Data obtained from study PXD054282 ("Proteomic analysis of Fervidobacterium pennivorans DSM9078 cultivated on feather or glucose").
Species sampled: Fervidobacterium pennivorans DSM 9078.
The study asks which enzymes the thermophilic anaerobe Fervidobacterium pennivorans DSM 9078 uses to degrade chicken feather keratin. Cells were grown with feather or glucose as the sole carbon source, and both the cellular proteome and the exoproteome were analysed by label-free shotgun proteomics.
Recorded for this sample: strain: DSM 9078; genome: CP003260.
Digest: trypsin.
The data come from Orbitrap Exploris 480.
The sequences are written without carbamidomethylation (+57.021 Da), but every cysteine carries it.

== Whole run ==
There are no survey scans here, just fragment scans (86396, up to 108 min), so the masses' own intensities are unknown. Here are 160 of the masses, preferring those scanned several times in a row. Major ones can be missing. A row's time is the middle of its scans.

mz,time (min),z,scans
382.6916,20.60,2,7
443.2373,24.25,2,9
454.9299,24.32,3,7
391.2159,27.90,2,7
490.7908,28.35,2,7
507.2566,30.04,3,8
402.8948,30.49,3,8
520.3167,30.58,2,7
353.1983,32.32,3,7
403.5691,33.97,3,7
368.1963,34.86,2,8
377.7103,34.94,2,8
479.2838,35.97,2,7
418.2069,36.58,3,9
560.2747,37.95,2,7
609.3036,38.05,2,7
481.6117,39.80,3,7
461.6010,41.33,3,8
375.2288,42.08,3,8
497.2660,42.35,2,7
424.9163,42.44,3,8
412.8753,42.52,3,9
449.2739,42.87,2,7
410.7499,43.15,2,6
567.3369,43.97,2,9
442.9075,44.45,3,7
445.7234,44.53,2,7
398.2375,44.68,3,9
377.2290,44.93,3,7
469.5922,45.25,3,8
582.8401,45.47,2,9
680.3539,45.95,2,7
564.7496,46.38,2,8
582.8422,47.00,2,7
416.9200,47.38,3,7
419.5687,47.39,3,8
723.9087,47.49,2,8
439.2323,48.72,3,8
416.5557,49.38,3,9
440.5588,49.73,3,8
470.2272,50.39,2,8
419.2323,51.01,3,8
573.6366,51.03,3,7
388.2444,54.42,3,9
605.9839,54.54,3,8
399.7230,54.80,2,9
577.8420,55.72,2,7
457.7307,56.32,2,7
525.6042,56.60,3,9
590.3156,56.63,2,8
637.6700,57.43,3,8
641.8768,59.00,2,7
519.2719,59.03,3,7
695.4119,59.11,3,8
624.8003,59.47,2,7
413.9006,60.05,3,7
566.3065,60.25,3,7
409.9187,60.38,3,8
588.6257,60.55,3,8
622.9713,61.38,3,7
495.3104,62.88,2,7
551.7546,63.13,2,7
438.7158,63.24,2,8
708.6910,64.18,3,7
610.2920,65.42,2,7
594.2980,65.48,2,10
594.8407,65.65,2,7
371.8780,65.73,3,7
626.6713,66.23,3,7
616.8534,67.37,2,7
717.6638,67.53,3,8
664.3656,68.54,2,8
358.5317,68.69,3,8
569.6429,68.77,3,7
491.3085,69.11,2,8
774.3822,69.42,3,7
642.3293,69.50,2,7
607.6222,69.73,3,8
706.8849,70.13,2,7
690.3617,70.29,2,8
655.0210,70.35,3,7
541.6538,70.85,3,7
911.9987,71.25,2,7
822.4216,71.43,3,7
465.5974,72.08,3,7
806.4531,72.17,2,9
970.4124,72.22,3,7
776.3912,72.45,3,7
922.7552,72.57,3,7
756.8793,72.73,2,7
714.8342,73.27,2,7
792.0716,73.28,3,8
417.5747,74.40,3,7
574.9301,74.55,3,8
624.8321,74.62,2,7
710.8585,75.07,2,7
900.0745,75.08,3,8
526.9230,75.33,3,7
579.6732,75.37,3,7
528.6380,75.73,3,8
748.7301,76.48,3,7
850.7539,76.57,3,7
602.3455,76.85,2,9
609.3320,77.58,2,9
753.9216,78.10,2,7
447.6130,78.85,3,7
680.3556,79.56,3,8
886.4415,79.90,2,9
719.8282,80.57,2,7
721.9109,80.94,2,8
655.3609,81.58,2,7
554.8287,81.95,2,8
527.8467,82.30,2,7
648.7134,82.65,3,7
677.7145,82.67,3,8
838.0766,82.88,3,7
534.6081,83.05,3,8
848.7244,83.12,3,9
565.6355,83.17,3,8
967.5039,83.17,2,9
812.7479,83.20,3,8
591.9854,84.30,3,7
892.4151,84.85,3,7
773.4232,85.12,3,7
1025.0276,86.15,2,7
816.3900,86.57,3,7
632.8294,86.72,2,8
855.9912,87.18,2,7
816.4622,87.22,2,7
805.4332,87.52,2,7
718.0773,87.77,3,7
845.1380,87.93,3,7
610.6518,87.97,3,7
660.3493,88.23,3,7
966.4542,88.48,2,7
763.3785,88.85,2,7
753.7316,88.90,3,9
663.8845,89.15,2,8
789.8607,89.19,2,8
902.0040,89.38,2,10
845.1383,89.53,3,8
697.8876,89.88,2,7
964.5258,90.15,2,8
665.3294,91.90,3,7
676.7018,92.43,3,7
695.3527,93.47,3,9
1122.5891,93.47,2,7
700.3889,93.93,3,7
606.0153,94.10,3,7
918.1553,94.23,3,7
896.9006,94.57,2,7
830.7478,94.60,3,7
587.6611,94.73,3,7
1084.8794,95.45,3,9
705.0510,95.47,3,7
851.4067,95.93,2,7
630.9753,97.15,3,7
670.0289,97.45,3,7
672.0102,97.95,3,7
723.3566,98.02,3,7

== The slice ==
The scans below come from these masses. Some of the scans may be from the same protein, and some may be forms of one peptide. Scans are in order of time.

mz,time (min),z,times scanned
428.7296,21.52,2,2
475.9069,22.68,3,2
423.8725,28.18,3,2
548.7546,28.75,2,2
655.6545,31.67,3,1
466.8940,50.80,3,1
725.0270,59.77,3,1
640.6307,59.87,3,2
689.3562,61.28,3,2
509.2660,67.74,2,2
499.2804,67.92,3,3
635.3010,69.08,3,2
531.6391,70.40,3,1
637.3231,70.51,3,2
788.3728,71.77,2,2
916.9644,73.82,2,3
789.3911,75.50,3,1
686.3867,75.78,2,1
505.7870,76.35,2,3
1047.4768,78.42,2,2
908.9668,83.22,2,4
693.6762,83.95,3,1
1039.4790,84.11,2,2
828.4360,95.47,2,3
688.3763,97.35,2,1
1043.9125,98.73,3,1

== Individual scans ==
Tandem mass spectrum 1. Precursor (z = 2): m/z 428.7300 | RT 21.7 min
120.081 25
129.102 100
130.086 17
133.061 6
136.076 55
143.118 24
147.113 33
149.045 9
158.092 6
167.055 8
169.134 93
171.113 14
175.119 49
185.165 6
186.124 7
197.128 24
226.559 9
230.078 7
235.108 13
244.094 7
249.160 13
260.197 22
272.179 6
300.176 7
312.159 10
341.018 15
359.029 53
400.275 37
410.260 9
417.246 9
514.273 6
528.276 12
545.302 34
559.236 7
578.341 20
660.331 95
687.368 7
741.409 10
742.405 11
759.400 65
Candidates:
  PVDQLER, 99%
Protein: Lysine--tRNA ligase (lysS, H9UDF1)
Assigned peaks:
y1 175.119
y3 417.246
y4 545.302
y5 660.331
y6 759.400
b2 197.128
b3 312.159
y1-NH3 158.092
y4-NH3 528.276
a2 169.134
DQ internal 244.094

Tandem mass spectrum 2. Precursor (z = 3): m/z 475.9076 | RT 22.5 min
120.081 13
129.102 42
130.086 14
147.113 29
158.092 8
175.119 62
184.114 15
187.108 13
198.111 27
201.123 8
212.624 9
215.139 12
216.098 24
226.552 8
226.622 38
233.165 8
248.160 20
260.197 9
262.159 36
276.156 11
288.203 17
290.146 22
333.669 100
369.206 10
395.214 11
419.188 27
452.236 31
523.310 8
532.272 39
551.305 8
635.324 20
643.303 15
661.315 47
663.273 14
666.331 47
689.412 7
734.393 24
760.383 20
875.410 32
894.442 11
Candidates:
  RTHGVDVEIEDR, 99%
Protein: Lysine--tRNA ligase (lysS, H9UDF1)
Assigned peaks:
y1 175.119
y2 290.146
y3 419.188
y4 532.272
y5 661.315
y6 760.383
y7 875.410
b3 395.214
b3²⁺ 198.111
b4 452.236
b4²⁺ 226.622
b5 551.305
b5²⁺ 276.156
b6 666.331
b6²⁺ 333.669
b8 894.442
y1-NH3 158.092
y5-H2O 643.303
a5 523.310

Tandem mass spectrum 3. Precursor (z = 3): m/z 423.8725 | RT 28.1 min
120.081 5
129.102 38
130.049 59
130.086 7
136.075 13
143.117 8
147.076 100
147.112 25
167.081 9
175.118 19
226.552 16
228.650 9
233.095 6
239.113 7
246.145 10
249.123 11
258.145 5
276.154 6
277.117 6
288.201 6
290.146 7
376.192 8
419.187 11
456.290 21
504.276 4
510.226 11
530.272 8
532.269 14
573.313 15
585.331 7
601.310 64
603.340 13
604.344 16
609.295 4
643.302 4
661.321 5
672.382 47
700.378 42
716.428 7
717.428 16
Relative to scan 2, this peptide measures about 156.11 Da lighter. The peaks in common include scan 2's y1, y2, y3 and y4. Shifted by that mass: that scan's b3 to 239.113 (b2 here), b6 to 510.226 (b5 here).
Candidates:
  THGVDVEIEDR, 90%
Protein: Lysine--tRNA ligase (lysS, H9UDF1)
Assigned peaks:
y1 175.118
y2 290.146
y3 419.187
y4 532.269
b2 239.113
b5 510.226
b6 609.295
y5-H2O 643.302

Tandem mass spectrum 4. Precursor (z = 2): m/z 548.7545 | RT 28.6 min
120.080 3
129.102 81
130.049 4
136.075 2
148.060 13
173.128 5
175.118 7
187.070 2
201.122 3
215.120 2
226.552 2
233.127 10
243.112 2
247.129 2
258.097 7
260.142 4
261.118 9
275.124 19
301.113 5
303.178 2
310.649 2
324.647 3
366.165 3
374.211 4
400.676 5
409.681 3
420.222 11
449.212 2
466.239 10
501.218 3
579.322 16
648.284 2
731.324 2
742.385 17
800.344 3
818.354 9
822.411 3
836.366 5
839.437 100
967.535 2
Candidates:
  HHPEFTSIE, 99%
Protein: Lysine--tRNA ligase (lysS, H9UDF1)
Assigned peaks:
y1 148.060
b2 275.124
b4 501.218
b5 648.284
b5²⁺ 324.647
b7 836.366
y1-H2O 130.049
b6-H2O 731.324
b6-H2O²⁺ 366.165
b7-H2O 818.354
b7-H2O²⁺ 409.681
a2 247.129
immonium F 120.080

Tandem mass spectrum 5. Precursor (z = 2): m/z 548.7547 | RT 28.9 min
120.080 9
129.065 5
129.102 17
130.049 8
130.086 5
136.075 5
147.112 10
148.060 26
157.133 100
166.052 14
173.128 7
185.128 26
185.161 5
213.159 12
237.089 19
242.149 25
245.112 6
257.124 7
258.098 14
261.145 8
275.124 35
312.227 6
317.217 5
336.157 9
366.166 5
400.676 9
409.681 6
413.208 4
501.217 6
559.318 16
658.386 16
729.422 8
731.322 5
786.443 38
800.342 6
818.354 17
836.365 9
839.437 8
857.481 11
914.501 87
Same precursor as scan 4 and at about the same time. Shared peaks include scan 4's b2, b4, b7 and y1.
Candidates:
  HHPEFTSIE, 99%
Protein: Lysine--tRNA ligase (lysS, H9UDF1)
Assigned peaks:
y1 148.060
y2 261.145
b2 275.124
b4 501.217
b7 836.365
y1-H2O 130.049
b6-H2O 731.322
b6-H2O²⁺ 366.166
b7-H2O 818.354
b7-H2O²⁺ 409.681
immonium F 120.080

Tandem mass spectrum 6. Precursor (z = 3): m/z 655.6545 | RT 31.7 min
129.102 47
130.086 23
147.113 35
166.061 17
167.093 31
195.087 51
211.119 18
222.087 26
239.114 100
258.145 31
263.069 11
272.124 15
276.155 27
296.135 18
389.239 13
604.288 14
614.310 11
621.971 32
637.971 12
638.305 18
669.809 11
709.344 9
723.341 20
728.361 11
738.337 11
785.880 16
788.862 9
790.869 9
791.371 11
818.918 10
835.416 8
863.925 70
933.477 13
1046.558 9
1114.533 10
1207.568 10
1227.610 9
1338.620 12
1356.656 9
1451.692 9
Against scan 3, the neutral mass is about 695.35 Da heavier. Recurring here: scan 3's b2. Shifted by that mass: scan 3's y3 to 1114.533 (y9 here), y4 to 1227.610 (y10 here).
Candidates:
  THGVDVEIEDRGHMIEK, 99%
Protein: Lysine--tRNA ligase (lysS, H9UDF1)
Assigned peaks:
y1 147.113
y2 276.155
y3 389.239
y9 1114.533
y10 1227.610
y10²⁺ 614.310
y11 1356.656
y12²⁺ 728.361
y13²⁺ 785.880
y14²⁺ 835.416
y15²⁺ 863.925
y16³⁺ 621.971
b2 239.114
b3 296.135
b7 738.337
b13²⁺ 723.341
b14²⁺ 788.862
y1-H2O 129.102
y1-NH3 130.086
y2-H2O 258.145
a2 211.119
HG-CO internal 167.093
HG internal 195.087
GVD internal 272.124

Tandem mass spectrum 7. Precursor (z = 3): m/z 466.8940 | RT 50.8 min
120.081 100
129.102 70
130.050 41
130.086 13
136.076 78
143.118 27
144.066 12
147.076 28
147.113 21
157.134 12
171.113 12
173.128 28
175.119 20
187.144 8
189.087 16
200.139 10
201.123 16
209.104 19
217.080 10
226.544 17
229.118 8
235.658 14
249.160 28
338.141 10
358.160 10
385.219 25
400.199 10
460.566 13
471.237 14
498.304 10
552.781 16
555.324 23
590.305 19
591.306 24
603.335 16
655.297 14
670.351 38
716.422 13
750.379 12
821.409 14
Candidates:
  LRDLGDEEAHML, 90%
Protein: Lysine--tRNA ligase (lysS, H9UDF1)
Assigned peaks:
y3 400.199
y4 471.237
b3 385.219
b4 498.304
b5 555.324
b6 670.351

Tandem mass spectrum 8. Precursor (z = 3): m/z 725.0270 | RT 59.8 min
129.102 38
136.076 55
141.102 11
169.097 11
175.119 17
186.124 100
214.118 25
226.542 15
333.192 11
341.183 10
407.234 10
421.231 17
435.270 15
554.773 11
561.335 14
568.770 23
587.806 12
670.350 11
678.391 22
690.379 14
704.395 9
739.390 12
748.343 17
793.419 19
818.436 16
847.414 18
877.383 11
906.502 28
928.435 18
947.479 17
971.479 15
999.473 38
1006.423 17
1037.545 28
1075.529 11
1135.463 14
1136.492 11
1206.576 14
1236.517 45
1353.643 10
Candidates:
  LRDLGDEEAHMLDKDFIR, 99%
Protein: Lysine--tRNA ligase (lysS, H9UDF1)
Assigned peaks:
y1 175.119
y3 435.270
y5 678.391
y6 793.419
y7 906.502
y8 1037.545
y9²⁺ 587.806
b6 670.350
b8 928.435
b9 999.473
b10²⁺ 568.770
b13²⁺ 748.343
a9 971.479
Apparently also in the isolation window: NVTEEEWNDWK (2+), giving b2 214.118, y2 333.192, y6 877.383, y7 1006.423, y8 1135.463, y9 1236.517

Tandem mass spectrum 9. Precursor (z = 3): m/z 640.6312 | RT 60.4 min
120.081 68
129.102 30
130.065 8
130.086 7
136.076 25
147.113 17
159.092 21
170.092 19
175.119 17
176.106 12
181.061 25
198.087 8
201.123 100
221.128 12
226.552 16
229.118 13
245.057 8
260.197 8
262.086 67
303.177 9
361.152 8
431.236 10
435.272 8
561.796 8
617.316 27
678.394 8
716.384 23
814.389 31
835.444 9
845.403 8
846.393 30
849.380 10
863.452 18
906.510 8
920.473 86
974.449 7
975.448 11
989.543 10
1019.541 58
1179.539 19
Against scan 8, this peptide measures about 253.19 Da lighter. Shared peaks include that scan's y1, y3, y5 and y7.
Candidates:
  DLGDEEAHM[+15.9949]LDKDFIR, 90%
Protein: Lysine--tRNA ligase (lysS, H9UDF1)
Assigned peaks:
y1 175.119
y3 435.272
y5 678.394
y7 906.510
y14²⁺ 846.393
b2 229.118
y8-CH4SO 989.543
y14-CH4SO²⁺ 814.389
a2 201.123
immonium F 120.081
Apparently also in the isolation window: NM[+15.9949]VGFVWQGAR (2+), giving b2 262.086, y3 303.177, b3 361.152, y4 431.236, y5 617.316, y6 716.384, y7 863.452, y8 920.473, y9 1019.541

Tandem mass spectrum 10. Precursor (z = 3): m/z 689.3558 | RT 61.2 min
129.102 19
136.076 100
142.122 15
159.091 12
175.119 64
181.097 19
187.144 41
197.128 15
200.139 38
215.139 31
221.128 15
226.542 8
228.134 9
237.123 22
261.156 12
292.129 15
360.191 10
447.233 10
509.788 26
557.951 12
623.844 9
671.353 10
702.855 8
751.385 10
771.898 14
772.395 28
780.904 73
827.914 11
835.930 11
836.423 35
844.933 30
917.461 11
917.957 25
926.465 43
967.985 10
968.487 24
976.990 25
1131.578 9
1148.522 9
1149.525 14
Candidates:
  ITYQGQEIDFTRPWRR, 90%
Protein: Lysine--tRNA ligase (lysS, H9UDF1)
Assigned peaks:
y1 175.119
y7²⁺ 509.788
y9²⁺ 623.844
y12²⁺ 780.904
y13²⁺ 844.933
y14²⁺ 926.465
y15²⁺ 976.990
b2 215.139
y12-H2O²⁺ 771.898
y12-NH3²⁺ 772.395
y13-H2O²⁺ 835.930
y13-NH3²⁺ 836.423
y14-H2O²⁺ 917.461
y14-NH3²⁺ 917.957
y15-H2O²⁺ 967.985
b2-H2O 197.128
b3-H2O 360.191
a2 187.144
YQ internal 292.129
immonium Y 136.076
immonium W 159.091

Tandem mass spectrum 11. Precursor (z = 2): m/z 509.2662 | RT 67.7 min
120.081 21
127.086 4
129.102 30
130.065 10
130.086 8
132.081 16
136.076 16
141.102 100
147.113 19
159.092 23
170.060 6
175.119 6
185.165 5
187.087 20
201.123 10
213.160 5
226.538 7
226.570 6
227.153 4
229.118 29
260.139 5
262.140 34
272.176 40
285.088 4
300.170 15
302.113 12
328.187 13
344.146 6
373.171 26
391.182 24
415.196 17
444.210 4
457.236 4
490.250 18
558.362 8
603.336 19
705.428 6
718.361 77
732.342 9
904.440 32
Candidates:
  LWDLVEDK, 99%
Protein: Lysine--tRNA ligase (lysS, H9UDF1)
Assigned peaks:
y1 147.113
y2 262.140
y3 391.182
y4 490.250
y5 603.336
y6 718.361
y7 904.440
b2 300.170
b3 415.196
y1-H2O 129.102
y1-NH3 130.086
y3-H2O 373.171
y7-NH3²⁺ 444.210
a2 272.176
LV-CO internal 185.165
DL-CO internal 201.123
LV internal 213.160
DL internal 229.118
WD internal 302.113
DLV internal 328.187
VED internal 344.146
immonium W 159.092

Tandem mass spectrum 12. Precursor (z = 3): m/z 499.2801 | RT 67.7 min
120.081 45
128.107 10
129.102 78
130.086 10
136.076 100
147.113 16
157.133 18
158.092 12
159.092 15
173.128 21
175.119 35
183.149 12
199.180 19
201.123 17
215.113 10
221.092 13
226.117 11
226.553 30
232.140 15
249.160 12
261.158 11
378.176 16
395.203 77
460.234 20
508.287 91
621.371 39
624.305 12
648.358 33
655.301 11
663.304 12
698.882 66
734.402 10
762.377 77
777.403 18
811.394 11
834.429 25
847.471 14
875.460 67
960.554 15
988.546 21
Candidates:
  VTERFELIIYGR, 99%
Protein: Lysine--tRNA ligase (lysS, H9UDF1)
Assigned peaks:
y1 175.119
y2 232.140
y3 395.203
y4 508.287
y5 621.371
y10²⁺ 648.358
y11²⁺ 698.882
b2 201.123
b6 762.377
b7 875.460
b8 988.546
y1-NH3 158.092
y2-NH3 215.113
y3-NH3 378.176
a2 173.128
a7 847.471
a8 960.554
YG internal 221.092
immonium F 120.081
immonium Y 136.076

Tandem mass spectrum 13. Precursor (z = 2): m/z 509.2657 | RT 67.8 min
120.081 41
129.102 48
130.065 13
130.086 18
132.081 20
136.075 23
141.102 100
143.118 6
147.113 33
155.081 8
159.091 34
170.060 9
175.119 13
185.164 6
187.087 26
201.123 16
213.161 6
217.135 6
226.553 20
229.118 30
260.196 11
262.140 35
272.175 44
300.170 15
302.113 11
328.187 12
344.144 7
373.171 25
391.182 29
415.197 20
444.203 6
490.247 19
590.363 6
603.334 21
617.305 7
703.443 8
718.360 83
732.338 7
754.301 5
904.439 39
The same precursor as scan 11 and at about the same time. Recurring here: scan 11's b3, y1, y2, y3, y4, y5, y6 and y7.
Candidates:
  LWDLVEDK, 99%
Protein: Lysine--tRNA ligase (lysS, H9UDF1)
Assigned peaks:
y1 147.113
y2 262.140
y3 391.182
y4 490.247
y5 603.334
y6 718.360
y7 904.439
b2 300.170
b3 415.197
y1-H2O 129.102
y1-NH3 130.086
y3-H2O 373.171
a2 272.175
LV-CO internal 185.164
DL-CO internal 201.123
LV internal 213.161
DL internal 229.118
WD internal 302.113
DLV internal 328.187
VED internal 344.144
immonium W 159.091

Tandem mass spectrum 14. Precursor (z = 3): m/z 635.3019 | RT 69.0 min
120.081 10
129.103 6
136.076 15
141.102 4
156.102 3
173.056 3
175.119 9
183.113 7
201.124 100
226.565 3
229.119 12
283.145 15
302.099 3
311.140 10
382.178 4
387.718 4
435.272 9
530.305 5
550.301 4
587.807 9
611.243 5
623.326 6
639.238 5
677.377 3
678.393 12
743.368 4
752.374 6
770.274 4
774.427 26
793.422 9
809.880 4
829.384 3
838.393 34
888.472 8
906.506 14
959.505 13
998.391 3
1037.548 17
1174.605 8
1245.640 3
Compared with scan 9, the neutral mass is about 15.99 Da lighter. The peaks in common include that scan's b2, y1, y3, y5 and y7. Moved by the same mass, divided by the ion's charge: that scan's y14²⁺ to 838.393.
Candidates:
  DLGDEEAHMLDKDFIR, 99%
Protein: Lysine--tRNA ligase (lysS, H9UDF1)
Assigned peaks:
y1 175.119
y3 435.272
y4 550.301
y5 678.393
y6 793.422
y7 906.506
y8 1037.548
y9 1174.605
y9²⁺ 587.807
y10 1245.640
y10²⁺ 623.326
y12²⁺ 752.374
y13²⁺ 809.880
y14²⁺ 838.393
b2 229.119
b9 998.391
y12-H2O²⁺ 743.368
y14-H2O²⁺ 829.384
a2 201.124
GD internal 173.056
GDE internal 302.099
immonium F 120.081

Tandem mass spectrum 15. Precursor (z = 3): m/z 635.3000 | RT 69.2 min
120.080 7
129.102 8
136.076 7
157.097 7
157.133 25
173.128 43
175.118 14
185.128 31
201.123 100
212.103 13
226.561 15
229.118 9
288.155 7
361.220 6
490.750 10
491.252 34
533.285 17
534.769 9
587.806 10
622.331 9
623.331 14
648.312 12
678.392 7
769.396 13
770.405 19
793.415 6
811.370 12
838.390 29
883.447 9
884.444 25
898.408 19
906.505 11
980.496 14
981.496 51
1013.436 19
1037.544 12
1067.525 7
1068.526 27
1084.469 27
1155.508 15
The same precursor as scan 14 and at about the same time. Shared peaks include scan 14's y1, y5, y6, y7, y8, y9²⁺, y10²⁺ and y14²⁺.
Candidates:
  DLGDEEAHMLDKDFIR, 99%
Protein: Lysine--tRNA ligase (lysS, H9UDF1)
Assigned peaks:
y1 175.118
y5 678.392
y6 793.415
y7 906.505
y8 1037.544
y9²⁺ 587.806
y10²⁺ 623.331
y14²⁺ 838.390
b2 229.118
a2 201.123
immonium F 120.080
Apparently also in the isolation window: SLSPNFNFSVR (2+), giving b3 288.155, y3 361.220, y5 622.331, y6 769.396, y7 883.447, y8 980.496, y9 1067.525

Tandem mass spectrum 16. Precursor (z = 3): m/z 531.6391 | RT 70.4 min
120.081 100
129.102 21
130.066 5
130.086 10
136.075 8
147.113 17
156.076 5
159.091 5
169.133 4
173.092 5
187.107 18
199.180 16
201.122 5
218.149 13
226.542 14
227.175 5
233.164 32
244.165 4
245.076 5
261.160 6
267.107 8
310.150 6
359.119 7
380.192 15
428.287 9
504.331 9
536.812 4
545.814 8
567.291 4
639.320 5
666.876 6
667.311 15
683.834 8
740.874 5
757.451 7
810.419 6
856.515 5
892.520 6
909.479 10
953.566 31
Candidates:
  FLLEHPVEISPLAK, 99%
Protein: Lysine--tRNA ligase (lysS, H9UDF1)
Assigned peaks:
y1 147.113
y2 218.149
y4 428.287
y7 757.451
y8 856.515
y9 953.566
y10²⁺ 545.814
y12²⁺ 666.876
b2 261.160
y1-H2O 129.102
y1-NH3 130.086
y2-NH3 201.122
y10-H2O²⁺ 536.812
a2 233.164
LL-CO internal 199.180
LL internal 227.175
EH internal 267.107
LEH internal 380.192
immonium F 120.081

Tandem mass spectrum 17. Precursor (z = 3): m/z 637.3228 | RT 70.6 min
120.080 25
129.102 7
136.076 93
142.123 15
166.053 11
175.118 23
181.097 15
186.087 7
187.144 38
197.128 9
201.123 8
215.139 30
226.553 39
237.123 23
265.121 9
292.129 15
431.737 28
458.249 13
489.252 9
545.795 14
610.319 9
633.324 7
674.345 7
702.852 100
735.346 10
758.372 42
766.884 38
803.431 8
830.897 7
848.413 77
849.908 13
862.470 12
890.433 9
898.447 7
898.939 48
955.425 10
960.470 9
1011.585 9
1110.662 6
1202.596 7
Compared with scan 10, this peptide measures about 156.10 Da lighter. The peaks in common include that scan's b2 and y1. Moved by the same mass, divided by the ion's charge: that scan's y7²⁺ to 431.737 (y6²⁺ here), y9²⁺ to 545.795 (y8²⁺ here), y12²⁺ to 702.852 (y11²⁺ here), y13²⁺ to 766.884 (y12²⁺ here), y14²⁺ to 848.413 (y13²⁺ here).
Candidates:
  ITYQGQEIDFTRPWR, 99%
Protein: Lysine--tRNA ligase (lysS, H9UDF1)
Assigned peaks:
y1 175.118
y3 458.249
y6 862.470
y6²⁺ 431.737
y7²⁺ 489.252
y8²⁺ 545.795
y9²⁺ 610.319
y10²⁺ 674.345
y11²⁺ 702.852
y12²⁺ 766.884
y13²⁺ 848.413
y14²⁺ 898.939
b2 215.139
y7-NH3 960.470
y9-NH3 1202.596
y12-NH3²⁺ 758.372
y14-NH3²⁺ 890.433
b2-H2O 197.128
a2 187.144
QG internal 186.087
TY-CO internal 237.123
TY internal 265.121
YQ internal 292.129
immonium F 120.080
immonium Y 136.076

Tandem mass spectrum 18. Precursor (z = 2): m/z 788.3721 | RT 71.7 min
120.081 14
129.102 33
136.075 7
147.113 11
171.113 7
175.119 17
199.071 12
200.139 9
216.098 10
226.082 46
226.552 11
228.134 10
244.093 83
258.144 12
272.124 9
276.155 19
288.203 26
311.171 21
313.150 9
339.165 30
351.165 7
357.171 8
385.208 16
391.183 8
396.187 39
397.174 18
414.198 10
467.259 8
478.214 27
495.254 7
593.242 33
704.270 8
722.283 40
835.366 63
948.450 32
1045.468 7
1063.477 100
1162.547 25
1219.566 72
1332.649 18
Candidates:
  ENLGVDILEDSDEK, 99%
Protein: Lysine--tRNA ligase (lysS, H9UDF1)
Assigned peaks:
y1 147.113
y2 276.155
y3 391.183
y4 478.214
y5 593.242
y6 722.283
y7 835.366
y8 948.450
y9 1063.477
y10 1162.547
y11 1219.566
y12 1332.649
b2 244.093
b4 414.198
y1-H2O 129.102
y2-H2O 258.144
y6-H2O 704.270
y9-H2O 1045.468
b2-H2O 226.082
b3-H2O 339.165
b4-H2O 396.187
b4-NH3 397.174
b5-H2O 495.254
a2 216.098
LG internal 171.113
NL-CO internal 200.139
NL internal 228.134
GVD internal 272.124
LGVD internal 385.208

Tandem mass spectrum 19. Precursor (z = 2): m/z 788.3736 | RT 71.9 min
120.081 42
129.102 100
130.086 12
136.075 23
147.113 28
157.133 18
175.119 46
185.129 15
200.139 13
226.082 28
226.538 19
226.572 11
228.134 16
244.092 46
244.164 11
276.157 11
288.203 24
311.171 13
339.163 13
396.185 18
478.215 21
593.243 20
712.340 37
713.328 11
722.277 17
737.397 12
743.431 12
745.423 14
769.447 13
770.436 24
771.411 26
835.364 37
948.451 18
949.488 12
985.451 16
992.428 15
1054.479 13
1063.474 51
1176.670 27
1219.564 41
The same precursor as scan 18 and at about the same time. Recurring here: scan 18's y2, y4, y5, y6, y7, y8, y9 and y11.
Candidates:
  ENLGVDILEDSDEK, 99%
Protein: Lysine--tRNA ligase (lysS, H9UDF1)
Assigned peaks:
y1 147.113
y2 276.157
y4 478.215
y5 593.243
y6 722.277
y7 835.364
y8 948.451
y9 1063.474
y11 1219.564
b2 244.092
y1-H2O 129.102
y1-NH3 130.086
b2-H2O 226.082
b3-H2O 339.163
b4-H2O 396.185

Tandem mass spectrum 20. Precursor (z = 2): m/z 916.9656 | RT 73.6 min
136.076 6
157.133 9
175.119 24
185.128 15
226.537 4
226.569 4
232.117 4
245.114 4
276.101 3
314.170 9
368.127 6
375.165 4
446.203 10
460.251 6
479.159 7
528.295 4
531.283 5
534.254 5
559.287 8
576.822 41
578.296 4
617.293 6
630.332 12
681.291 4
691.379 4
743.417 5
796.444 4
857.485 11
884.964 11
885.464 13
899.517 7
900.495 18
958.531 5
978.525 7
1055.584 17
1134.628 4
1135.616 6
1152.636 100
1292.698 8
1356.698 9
Candidates:
  ALEYGM[+15.9949]PPTGGLGIGIDR, 99%
Protein: Lysine--tRNA ligase (lysS, H9UDF1)
Assigned peaks:
y1 175.119
y4 460.251
y9 857.485
y10 958.531
y11 1055.584
y11²⁺ 528.295
y12 1152.636
y12²⁺ 576.822
y14 1356.698
b2 185.128
b3 314.170
b5 534.254
b6 681.291
y12-H2O 1134.628
y12-NH3 1135.616
y14-CH4SO 1292.698
b6-CH4SO 617.293
a2 157.133
precursor-CH4SO²⁺ 884.964
YGM[+15.9949] internal 368.127
immonium Y 136.076
precursor-CH4SO²⁺ M+1 885.464

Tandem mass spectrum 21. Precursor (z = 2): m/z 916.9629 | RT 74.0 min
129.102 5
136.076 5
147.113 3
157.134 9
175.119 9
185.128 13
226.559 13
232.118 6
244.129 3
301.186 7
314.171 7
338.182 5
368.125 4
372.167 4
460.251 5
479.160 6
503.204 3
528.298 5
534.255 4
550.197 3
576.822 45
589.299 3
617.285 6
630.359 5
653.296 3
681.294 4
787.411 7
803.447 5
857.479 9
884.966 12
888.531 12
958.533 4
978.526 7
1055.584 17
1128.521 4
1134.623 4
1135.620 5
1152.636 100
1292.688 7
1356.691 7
Same precursor as scan 20 and at about the same time. Shared peaks include scan 20's y4, y9, y10, y11, y11²⁺, y12, y12²⁺ and y14.
Candidates:
  ALEYGM[+15.9949]PPTGGLGIGIDR, 99%
Protein: Lysine--tRNA ligase (lysS, H9UDF1)
Assigned peaks:
y1 175.119
y4 460.251
y6 630.359
y9 857.479
y10 958.533
y11 1055.584
y11²⁺ 528.298
y12 1152.636
y12²⁺ 576.822
y14 1356.691
b2 185.128
b3 314.171
b5 534.255
b6 681.294
y12-H2O 1134.623
y12-NH3 1135.620
y14-CH4SO 1292.688
a2 157.134
a6 653.296
precursor-CH4SO²⁺ 884.966
YGM[+15.9949] internal 368.125
immonium Y 136.076

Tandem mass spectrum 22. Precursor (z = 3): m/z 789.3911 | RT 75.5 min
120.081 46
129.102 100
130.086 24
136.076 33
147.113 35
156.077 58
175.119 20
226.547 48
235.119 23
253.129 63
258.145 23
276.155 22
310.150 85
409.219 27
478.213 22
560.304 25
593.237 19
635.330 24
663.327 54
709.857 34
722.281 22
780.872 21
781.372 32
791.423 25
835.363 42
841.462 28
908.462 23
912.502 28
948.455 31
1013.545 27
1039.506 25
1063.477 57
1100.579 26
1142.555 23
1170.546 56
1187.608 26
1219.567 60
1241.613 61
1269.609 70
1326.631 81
Relative to scan 19, the neutral mass is about 790.42 Da heavier. Recurring here: scan 19's y2, y4, y5, y6, y7, y8, y9 and y11.
Candidates:
  MRDFIKENLGVDILEDSDEK, 99%
Protein: Lysine--tRNA ligase (lysS, H9UDF1)
Assigned peaks:
y1 147.113
y2 276.155
y4 478.213
y5 593.237
y6 722.281
y7 835.363
y8 948.455
y9 1063.477
y11 1219.567
b5 663.327
b6 791.423
b12²⁺ 709.857
y1-H2O 129.102
y1-NH3 130.086
y2-H2O 258.145
a5 635.330
immonium F 120.081

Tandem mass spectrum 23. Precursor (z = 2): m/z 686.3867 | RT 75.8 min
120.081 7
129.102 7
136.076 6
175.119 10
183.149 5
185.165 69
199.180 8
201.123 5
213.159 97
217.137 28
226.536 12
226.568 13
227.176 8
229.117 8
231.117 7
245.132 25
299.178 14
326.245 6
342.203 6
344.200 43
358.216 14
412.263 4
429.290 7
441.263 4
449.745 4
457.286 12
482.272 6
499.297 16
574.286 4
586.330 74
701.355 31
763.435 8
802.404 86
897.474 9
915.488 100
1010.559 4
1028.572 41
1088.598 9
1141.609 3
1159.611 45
Candidates:
  LVMLLTDSPNIR, 99%
Protein: Lysine--tRNA ligase (lysS, H9UDF1)
Assigned peaks:
y1 175.119
y4 499.297
y5 586.330
y6 701.355
y7 802.404
y8 915.488
y9 1028.572
y10 1159.611
b2 213.159
b3 344.200
b4 457.286
y4-NH3 482.272
y8-H2O 897.474
y9-H2O 1010.559
y10-H2O 1141.609
a2 185.165
a4 429.290
LL-CO internal 199.180
ML-CO internal 217.137
LL internal 227.176
VM internal 231.117
ML internal 245.132
MLL internal 358.216

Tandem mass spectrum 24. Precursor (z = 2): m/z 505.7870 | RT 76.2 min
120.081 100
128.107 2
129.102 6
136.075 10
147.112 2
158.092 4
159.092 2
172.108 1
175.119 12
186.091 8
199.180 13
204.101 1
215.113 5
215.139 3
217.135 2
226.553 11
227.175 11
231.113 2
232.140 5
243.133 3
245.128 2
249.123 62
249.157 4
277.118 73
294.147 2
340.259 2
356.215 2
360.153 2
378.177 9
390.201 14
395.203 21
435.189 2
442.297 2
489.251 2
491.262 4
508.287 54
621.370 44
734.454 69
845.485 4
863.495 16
Against scan 12, this peptide measures about 485.26 Da lighter. The peaks in common include scan 12's y1, y2, y3, y4 and y5. Shifted by that mass: scan 12's b6 to 277.118 (b2 here), b7 to 390.201 (b3 here).
Candidates:
  FELIIYGR, 99%
Protein: Lysine--tRNA ligase (lysS, H9UDF1)
Assigned peaks:
y1 175.119
y2 232.140
y3 395.203
y4 508.287
y5 621.370
y6 734.454
y7 863.495
b2 277.118
b3 390.201
y1-NH3 158.092
y2-NH3 215.113
y3-NH3 378.177
y4-NH3 491.262
y7-H2O 845.485
a2 249.123
LI-CO internal 199.180
EL-CO internal 215.139
LI internal 227.175
EL internal 243.133
LII internal 340.259
ELI internal 356.215
immonium F 120.081
immonium Y 136.075

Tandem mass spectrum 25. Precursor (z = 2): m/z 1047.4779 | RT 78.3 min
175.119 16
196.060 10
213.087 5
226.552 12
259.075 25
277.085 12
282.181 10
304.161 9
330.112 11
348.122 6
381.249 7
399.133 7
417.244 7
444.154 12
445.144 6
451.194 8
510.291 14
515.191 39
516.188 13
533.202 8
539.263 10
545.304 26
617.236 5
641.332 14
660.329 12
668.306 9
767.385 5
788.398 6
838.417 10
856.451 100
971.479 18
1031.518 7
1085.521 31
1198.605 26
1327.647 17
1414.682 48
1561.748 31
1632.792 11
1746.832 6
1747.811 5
Relative to scan 1, the neutral mass is about 1237.50 Da heavier. Shared peaks include scan 1's y1, y3, y4 and y5.
Candidates:
  EM[+15.9949]ANAFSELNDPVDQLER, 99%
Protein: Lysine--tRNA ligase (lysS, H9UDF1)
Assigned peaks:
y1 175.119
y2 304.161
y3 417.244
y4 545.304
y5 660.329
y7 856.451
y8 971.479
y9 1085.521
y10 1198.605
y11 1327.647
y12 1414.682
y13 1561.748
y14 1632.792
y15 1746.832
b2 277.085
b3 348.122
b5 533.202
b2-CH4SO 213.087
b2-H2O 259.075
b3-H2O 330.112
b4-H2O 444.154
b5-H2O 515.191

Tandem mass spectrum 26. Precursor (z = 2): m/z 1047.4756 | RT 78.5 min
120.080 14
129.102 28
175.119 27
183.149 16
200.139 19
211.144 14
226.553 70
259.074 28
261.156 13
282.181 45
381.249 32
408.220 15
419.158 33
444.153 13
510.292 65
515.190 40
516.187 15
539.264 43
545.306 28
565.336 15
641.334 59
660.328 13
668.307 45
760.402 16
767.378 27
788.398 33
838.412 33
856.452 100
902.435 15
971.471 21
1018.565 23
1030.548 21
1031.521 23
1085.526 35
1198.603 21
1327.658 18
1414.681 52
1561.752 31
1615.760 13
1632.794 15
Same precursor as scan 25 and at about the same time. Shared peaks include that scan's y7, y8, y9, y10, y11, y12, y13 and y14.
Candidates:
  EM[+15.9949]ANAFSELNDPVDQLER, 99%
Protein: Lysine--tRNA ligase (lysS, H9UDF1)
Assigned peaks:
y1 175.119
y4 545.306
y5 660.328
y7 856.452
y8 971.471
y9 1085.526
y10 1198.603
y11 1327.658
y12 1414.681
y13 1561.752
y14 1632.794
y14-NH3 1615.760
b2-H2O 259.074
b4-H2O 444.153
b5-H2O 515.190
immonium F 120.080

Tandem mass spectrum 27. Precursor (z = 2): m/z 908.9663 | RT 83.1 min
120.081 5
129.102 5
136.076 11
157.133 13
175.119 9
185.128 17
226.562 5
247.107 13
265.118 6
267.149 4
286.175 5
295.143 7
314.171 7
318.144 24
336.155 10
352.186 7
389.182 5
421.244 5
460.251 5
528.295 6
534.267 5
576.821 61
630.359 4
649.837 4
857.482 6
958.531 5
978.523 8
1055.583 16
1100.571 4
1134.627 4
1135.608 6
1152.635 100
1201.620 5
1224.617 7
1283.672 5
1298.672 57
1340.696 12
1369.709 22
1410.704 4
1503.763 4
Relative to scan 21, the neutral mass is about 15.99 Da lighter. The peaks in common include that scan's y4, y6, y9, y10, y11, y11²⁺, y12 and y12²⁺. Shifted by that mass: scan 21's y14 to 1340.696.
Candidates:
  ALEYGMPPTGGLGIGIDR, 99%
Protein: Lysine--tRNA ligase (lysS, H9UDF1)
Assigned peaks:
y1 175.119
y4 460.251
y6 630.359
y9 857.482
y10 958.531
y11 1055.583
y11²⁺ 528.295
y12 1152.635
y12²⁺ 576.821
y13 1283.672
y14 1340.696
y15 1503.763
b2 185.128
b3 314.171
y12-H2O 1134.627
y12-NH3 1135.608
a2 157.133
a3 286.175
immonium Y 136.076
Apparently also in the isolation window: YTAIAPTSYNILAYTR (2+), giving b2 265.118, b3 336.155, y9 1100.571, y10 1201.620, y11 1298.672, y12 1369.709

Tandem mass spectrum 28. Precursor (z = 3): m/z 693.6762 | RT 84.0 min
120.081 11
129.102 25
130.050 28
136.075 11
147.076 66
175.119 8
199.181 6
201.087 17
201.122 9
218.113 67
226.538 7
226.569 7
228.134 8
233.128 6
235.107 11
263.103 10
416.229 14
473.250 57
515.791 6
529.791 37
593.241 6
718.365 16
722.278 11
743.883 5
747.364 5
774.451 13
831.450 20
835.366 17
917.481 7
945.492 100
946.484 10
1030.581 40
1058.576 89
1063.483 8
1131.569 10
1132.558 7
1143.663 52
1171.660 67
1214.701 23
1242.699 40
Compared with scan 22, the neutral mass is about 287.14 Da lighter. The peaks in common include that scan's y5, y6, y7 and y9.
Candidates:
  DFIKENLGVDILEDSDEK, 90%
Protein: Lysine--tRNA ligase (lysS, H9UDF1)
Assigned peaks:
y5 593.241
y6 722.278
y7 835.366
y9 1063.483
b2 263.103
b6 747.364
b8 917.481
b10 1131.569
b13²⁺ 743.883
y1-H2O 129.102
a2 235.107
immonium F 120.081

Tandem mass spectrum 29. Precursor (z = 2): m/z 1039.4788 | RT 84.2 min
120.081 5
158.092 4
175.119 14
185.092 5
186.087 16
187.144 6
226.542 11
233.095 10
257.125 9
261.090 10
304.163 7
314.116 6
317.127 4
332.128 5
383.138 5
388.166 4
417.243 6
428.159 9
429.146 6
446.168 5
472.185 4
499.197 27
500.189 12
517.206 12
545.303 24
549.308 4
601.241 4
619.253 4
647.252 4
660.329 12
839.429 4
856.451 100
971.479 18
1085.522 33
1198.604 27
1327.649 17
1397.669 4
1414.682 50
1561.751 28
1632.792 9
Against scan 26, this peptide measures about 15.99 Da lighter. The peaks in common include that scan's y7, y8, y9, y10, y11, y12, y13 and y14.
Candidates:
  EMANAFSELNDPVDQLER, 99%
Protein: Lysine--tRNA ligase (lysS, H9UDF1)
Assigned peaks:
y1 175.119
y2 304.163
y3 417.243
y4 545.303
y5 660.329
y7 856.451
y8 971.479
y9 1085.522
y10 1198.604
y11 1327.649
y12 1414.682
y13 1561.751
y14 1632.792
b2 261.090
b3 332.128
b4 446.168
b5 517.206
y1-NH3 158.092
y7-NH3 839.429
b3-H2O 314.116
b4-H2O 428.159
b4-NH3 429.146
b5-H2O 499.197
b6-NH3 647.252
a2 233.095
AN internal 186.087
ANA internal 257.125
MAN internal 317.127
MANA internal 388.166
immonium F 120.081

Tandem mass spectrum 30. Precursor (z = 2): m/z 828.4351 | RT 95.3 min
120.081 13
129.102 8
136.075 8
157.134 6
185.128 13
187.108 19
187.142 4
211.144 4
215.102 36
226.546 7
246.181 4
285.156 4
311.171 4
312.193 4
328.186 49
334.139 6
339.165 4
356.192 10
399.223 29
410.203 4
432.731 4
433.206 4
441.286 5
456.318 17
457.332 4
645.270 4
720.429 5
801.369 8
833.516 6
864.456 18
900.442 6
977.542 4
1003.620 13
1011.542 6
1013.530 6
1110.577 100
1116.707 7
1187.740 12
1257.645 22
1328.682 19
Candidates:
  DVIAFPLVRPEGDID, 99%
Protein: Lysine--tRNA ligase (lysS, H9UDF1)
Assigned peaks:
y6 645.270
y7 801.369
y8 900.442
y9 1013.530
y10 1110.577
y11 1257.645
y12 1328.682
b2 215.102
b3 328.186
b4 399.223
a2 187.108
IA-CO internal 157.134
IA internal 185.128
PL internal 211.144
immonium F 120.081

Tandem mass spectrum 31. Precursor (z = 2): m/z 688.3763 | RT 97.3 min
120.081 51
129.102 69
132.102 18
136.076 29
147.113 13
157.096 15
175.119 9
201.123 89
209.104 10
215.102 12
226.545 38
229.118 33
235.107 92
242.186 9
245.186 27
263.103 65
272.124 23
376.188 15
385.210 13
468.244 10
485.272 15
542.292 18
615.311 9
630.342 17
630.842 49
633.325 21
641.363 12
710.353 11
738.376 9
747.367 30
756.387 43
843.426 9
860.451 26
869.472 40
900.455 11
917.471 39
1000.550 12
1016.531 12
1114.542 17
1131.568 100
Against scan 28, the neutral mass is about 703.27 Da lighter. The peaks in common include scan 28's b2, b6, b8 and b10. Shifted by that mass: scan 28's y7 to 132.102 (y1 here).
Candidates:
  DFIKENLGVDIL, 99%
Protein: Lysine--tRNA ligase (lysS, H9UDF1)
Assigned peaks:
y1 132.102
y2 245.186
b2 263.103
b3 376.188
b5 633.325
b6 747.367
b7 860.451
b8 917.471
b9 1016.531
b10 1131.568
b5-H2O 615.311
b7-NH3 843.426
b10-NH3 1114.542
a2 235.107
GV-CO internal 129.102
GV internal 157.096
DI-CO internal 201.123
VD internal 215.102
DI internal 229.118
IK internal 242.186
GVD internal 272.124
LGVD internal 385.210
IKEN internal 485.272
immonium F 120.081

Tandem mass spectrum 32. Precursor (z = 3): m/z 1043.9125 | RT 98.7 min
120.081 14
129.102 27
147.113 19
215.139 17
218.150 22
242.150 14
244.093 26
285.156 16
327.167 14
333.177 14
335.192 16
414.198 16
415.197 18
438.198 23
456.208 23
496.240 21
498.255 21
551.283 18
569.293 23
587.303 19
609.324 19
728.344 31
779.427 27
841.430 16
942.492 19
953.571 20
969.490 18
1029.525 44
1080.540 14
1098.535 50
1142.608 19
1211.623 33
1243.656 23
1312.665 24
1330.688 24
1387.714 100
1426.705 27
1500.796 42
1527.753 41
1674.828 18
Compared with scan 16, this peptide measures about 1536.82 Da heavier. The peaks in common include scan 16's y1, y2 and y9.
Candidates:
  LWDLVEDKVIQPTFLLEHPVEISPLAK, 60%
  other, 40%
Protein: Lysine--tRNA ligase (lysS, H9UDF1), if the peptide is right
Assigned peaks:
y1 147.113
y2 218.150
y9 953.571
b3 415.197
y1-H2O 129.102
y22-NH3²⁺ 1243.656
immonium F 120.081

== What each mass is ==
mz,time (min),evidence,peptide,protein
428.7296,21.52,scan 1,PVDQLER,lysS
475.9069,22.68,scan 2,RTHGVDVEIEDR,lysS
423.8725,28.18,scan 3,THGVDVEIEDR,lysS
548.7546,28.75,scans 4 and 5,HHPEFTSIE,lysS
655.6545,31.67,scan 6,THGVDVEIEDRGHMIEK,lysS
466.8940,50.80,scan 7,LRDLGDEEAHML,lysS
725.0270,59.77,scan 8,LRDLGDEEAHMLDKDFIR,lysS
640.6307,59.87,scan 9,DLGDEEAHM[+15.9949]LDKDFIR,lysS
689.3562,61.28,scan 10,ITYQGQEIDFTRPWRR,lysS
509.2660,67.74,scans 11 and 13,LWDLVEDK,lysS
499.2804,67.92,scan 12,VTERFELIIYGR,lysS
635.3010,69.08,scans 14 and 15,DLGDEEAHMLDKDFIR,lysS
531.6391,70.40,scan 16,FLLEHPVEISPLAK,lysS
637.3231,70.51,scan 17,ITYQGQEIDFTRPWR,lysS
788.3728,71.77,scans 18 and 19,ENLGVDILEDSDEK,lysS
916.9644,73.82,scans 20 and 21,ALEYGM[+15.9949]PPTGGLGIGIDR,lysS
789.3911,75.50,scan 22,MRDFIKENLGVDILEDSDEK,lysS
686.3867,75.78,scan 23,LVMLLTDSPNIR,lysS
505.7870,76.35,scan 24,FELIIYGR,lysS
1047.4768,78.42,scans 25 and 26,EM[+15.9949]ANAFSELNDPVDQLER,lysS
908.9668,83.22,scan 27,ALEYGMPPTGGLGIGIDR,lysS
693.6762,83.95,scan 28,DFIKENLGVDILEDSDEK,lysS
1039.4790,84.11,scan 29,EMANAFSELNDPVDQLER,lysS
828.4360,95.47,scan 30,DVIAFPLVRPEGDID,lysS
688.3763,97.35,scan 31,DFIKENLGVDIL,lysS
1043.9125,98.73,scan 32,LWDLVEDKVIQPTFLLEHPVEISPLAK (uncertain),"lysS, if the peptide is right"

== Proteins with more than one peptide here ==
- Scans 1, 2, 3, 4, 5, 6, 7, 8, 9, 10, 11, 12, 13, 14, 15, 16, 17, 18, 19, 20, 21, 22, 23, 24, 25, 26, 27, 28, 29, 30 and 31: 22 peptides of Lysine--tRNA ligase (lysS, H9UDF1). These scans cover residues 255-263, 295-310, 313-332, 338-363, 369-382, 390-419 and 426-488 of its 505 residues. Scan 32 may belong here too.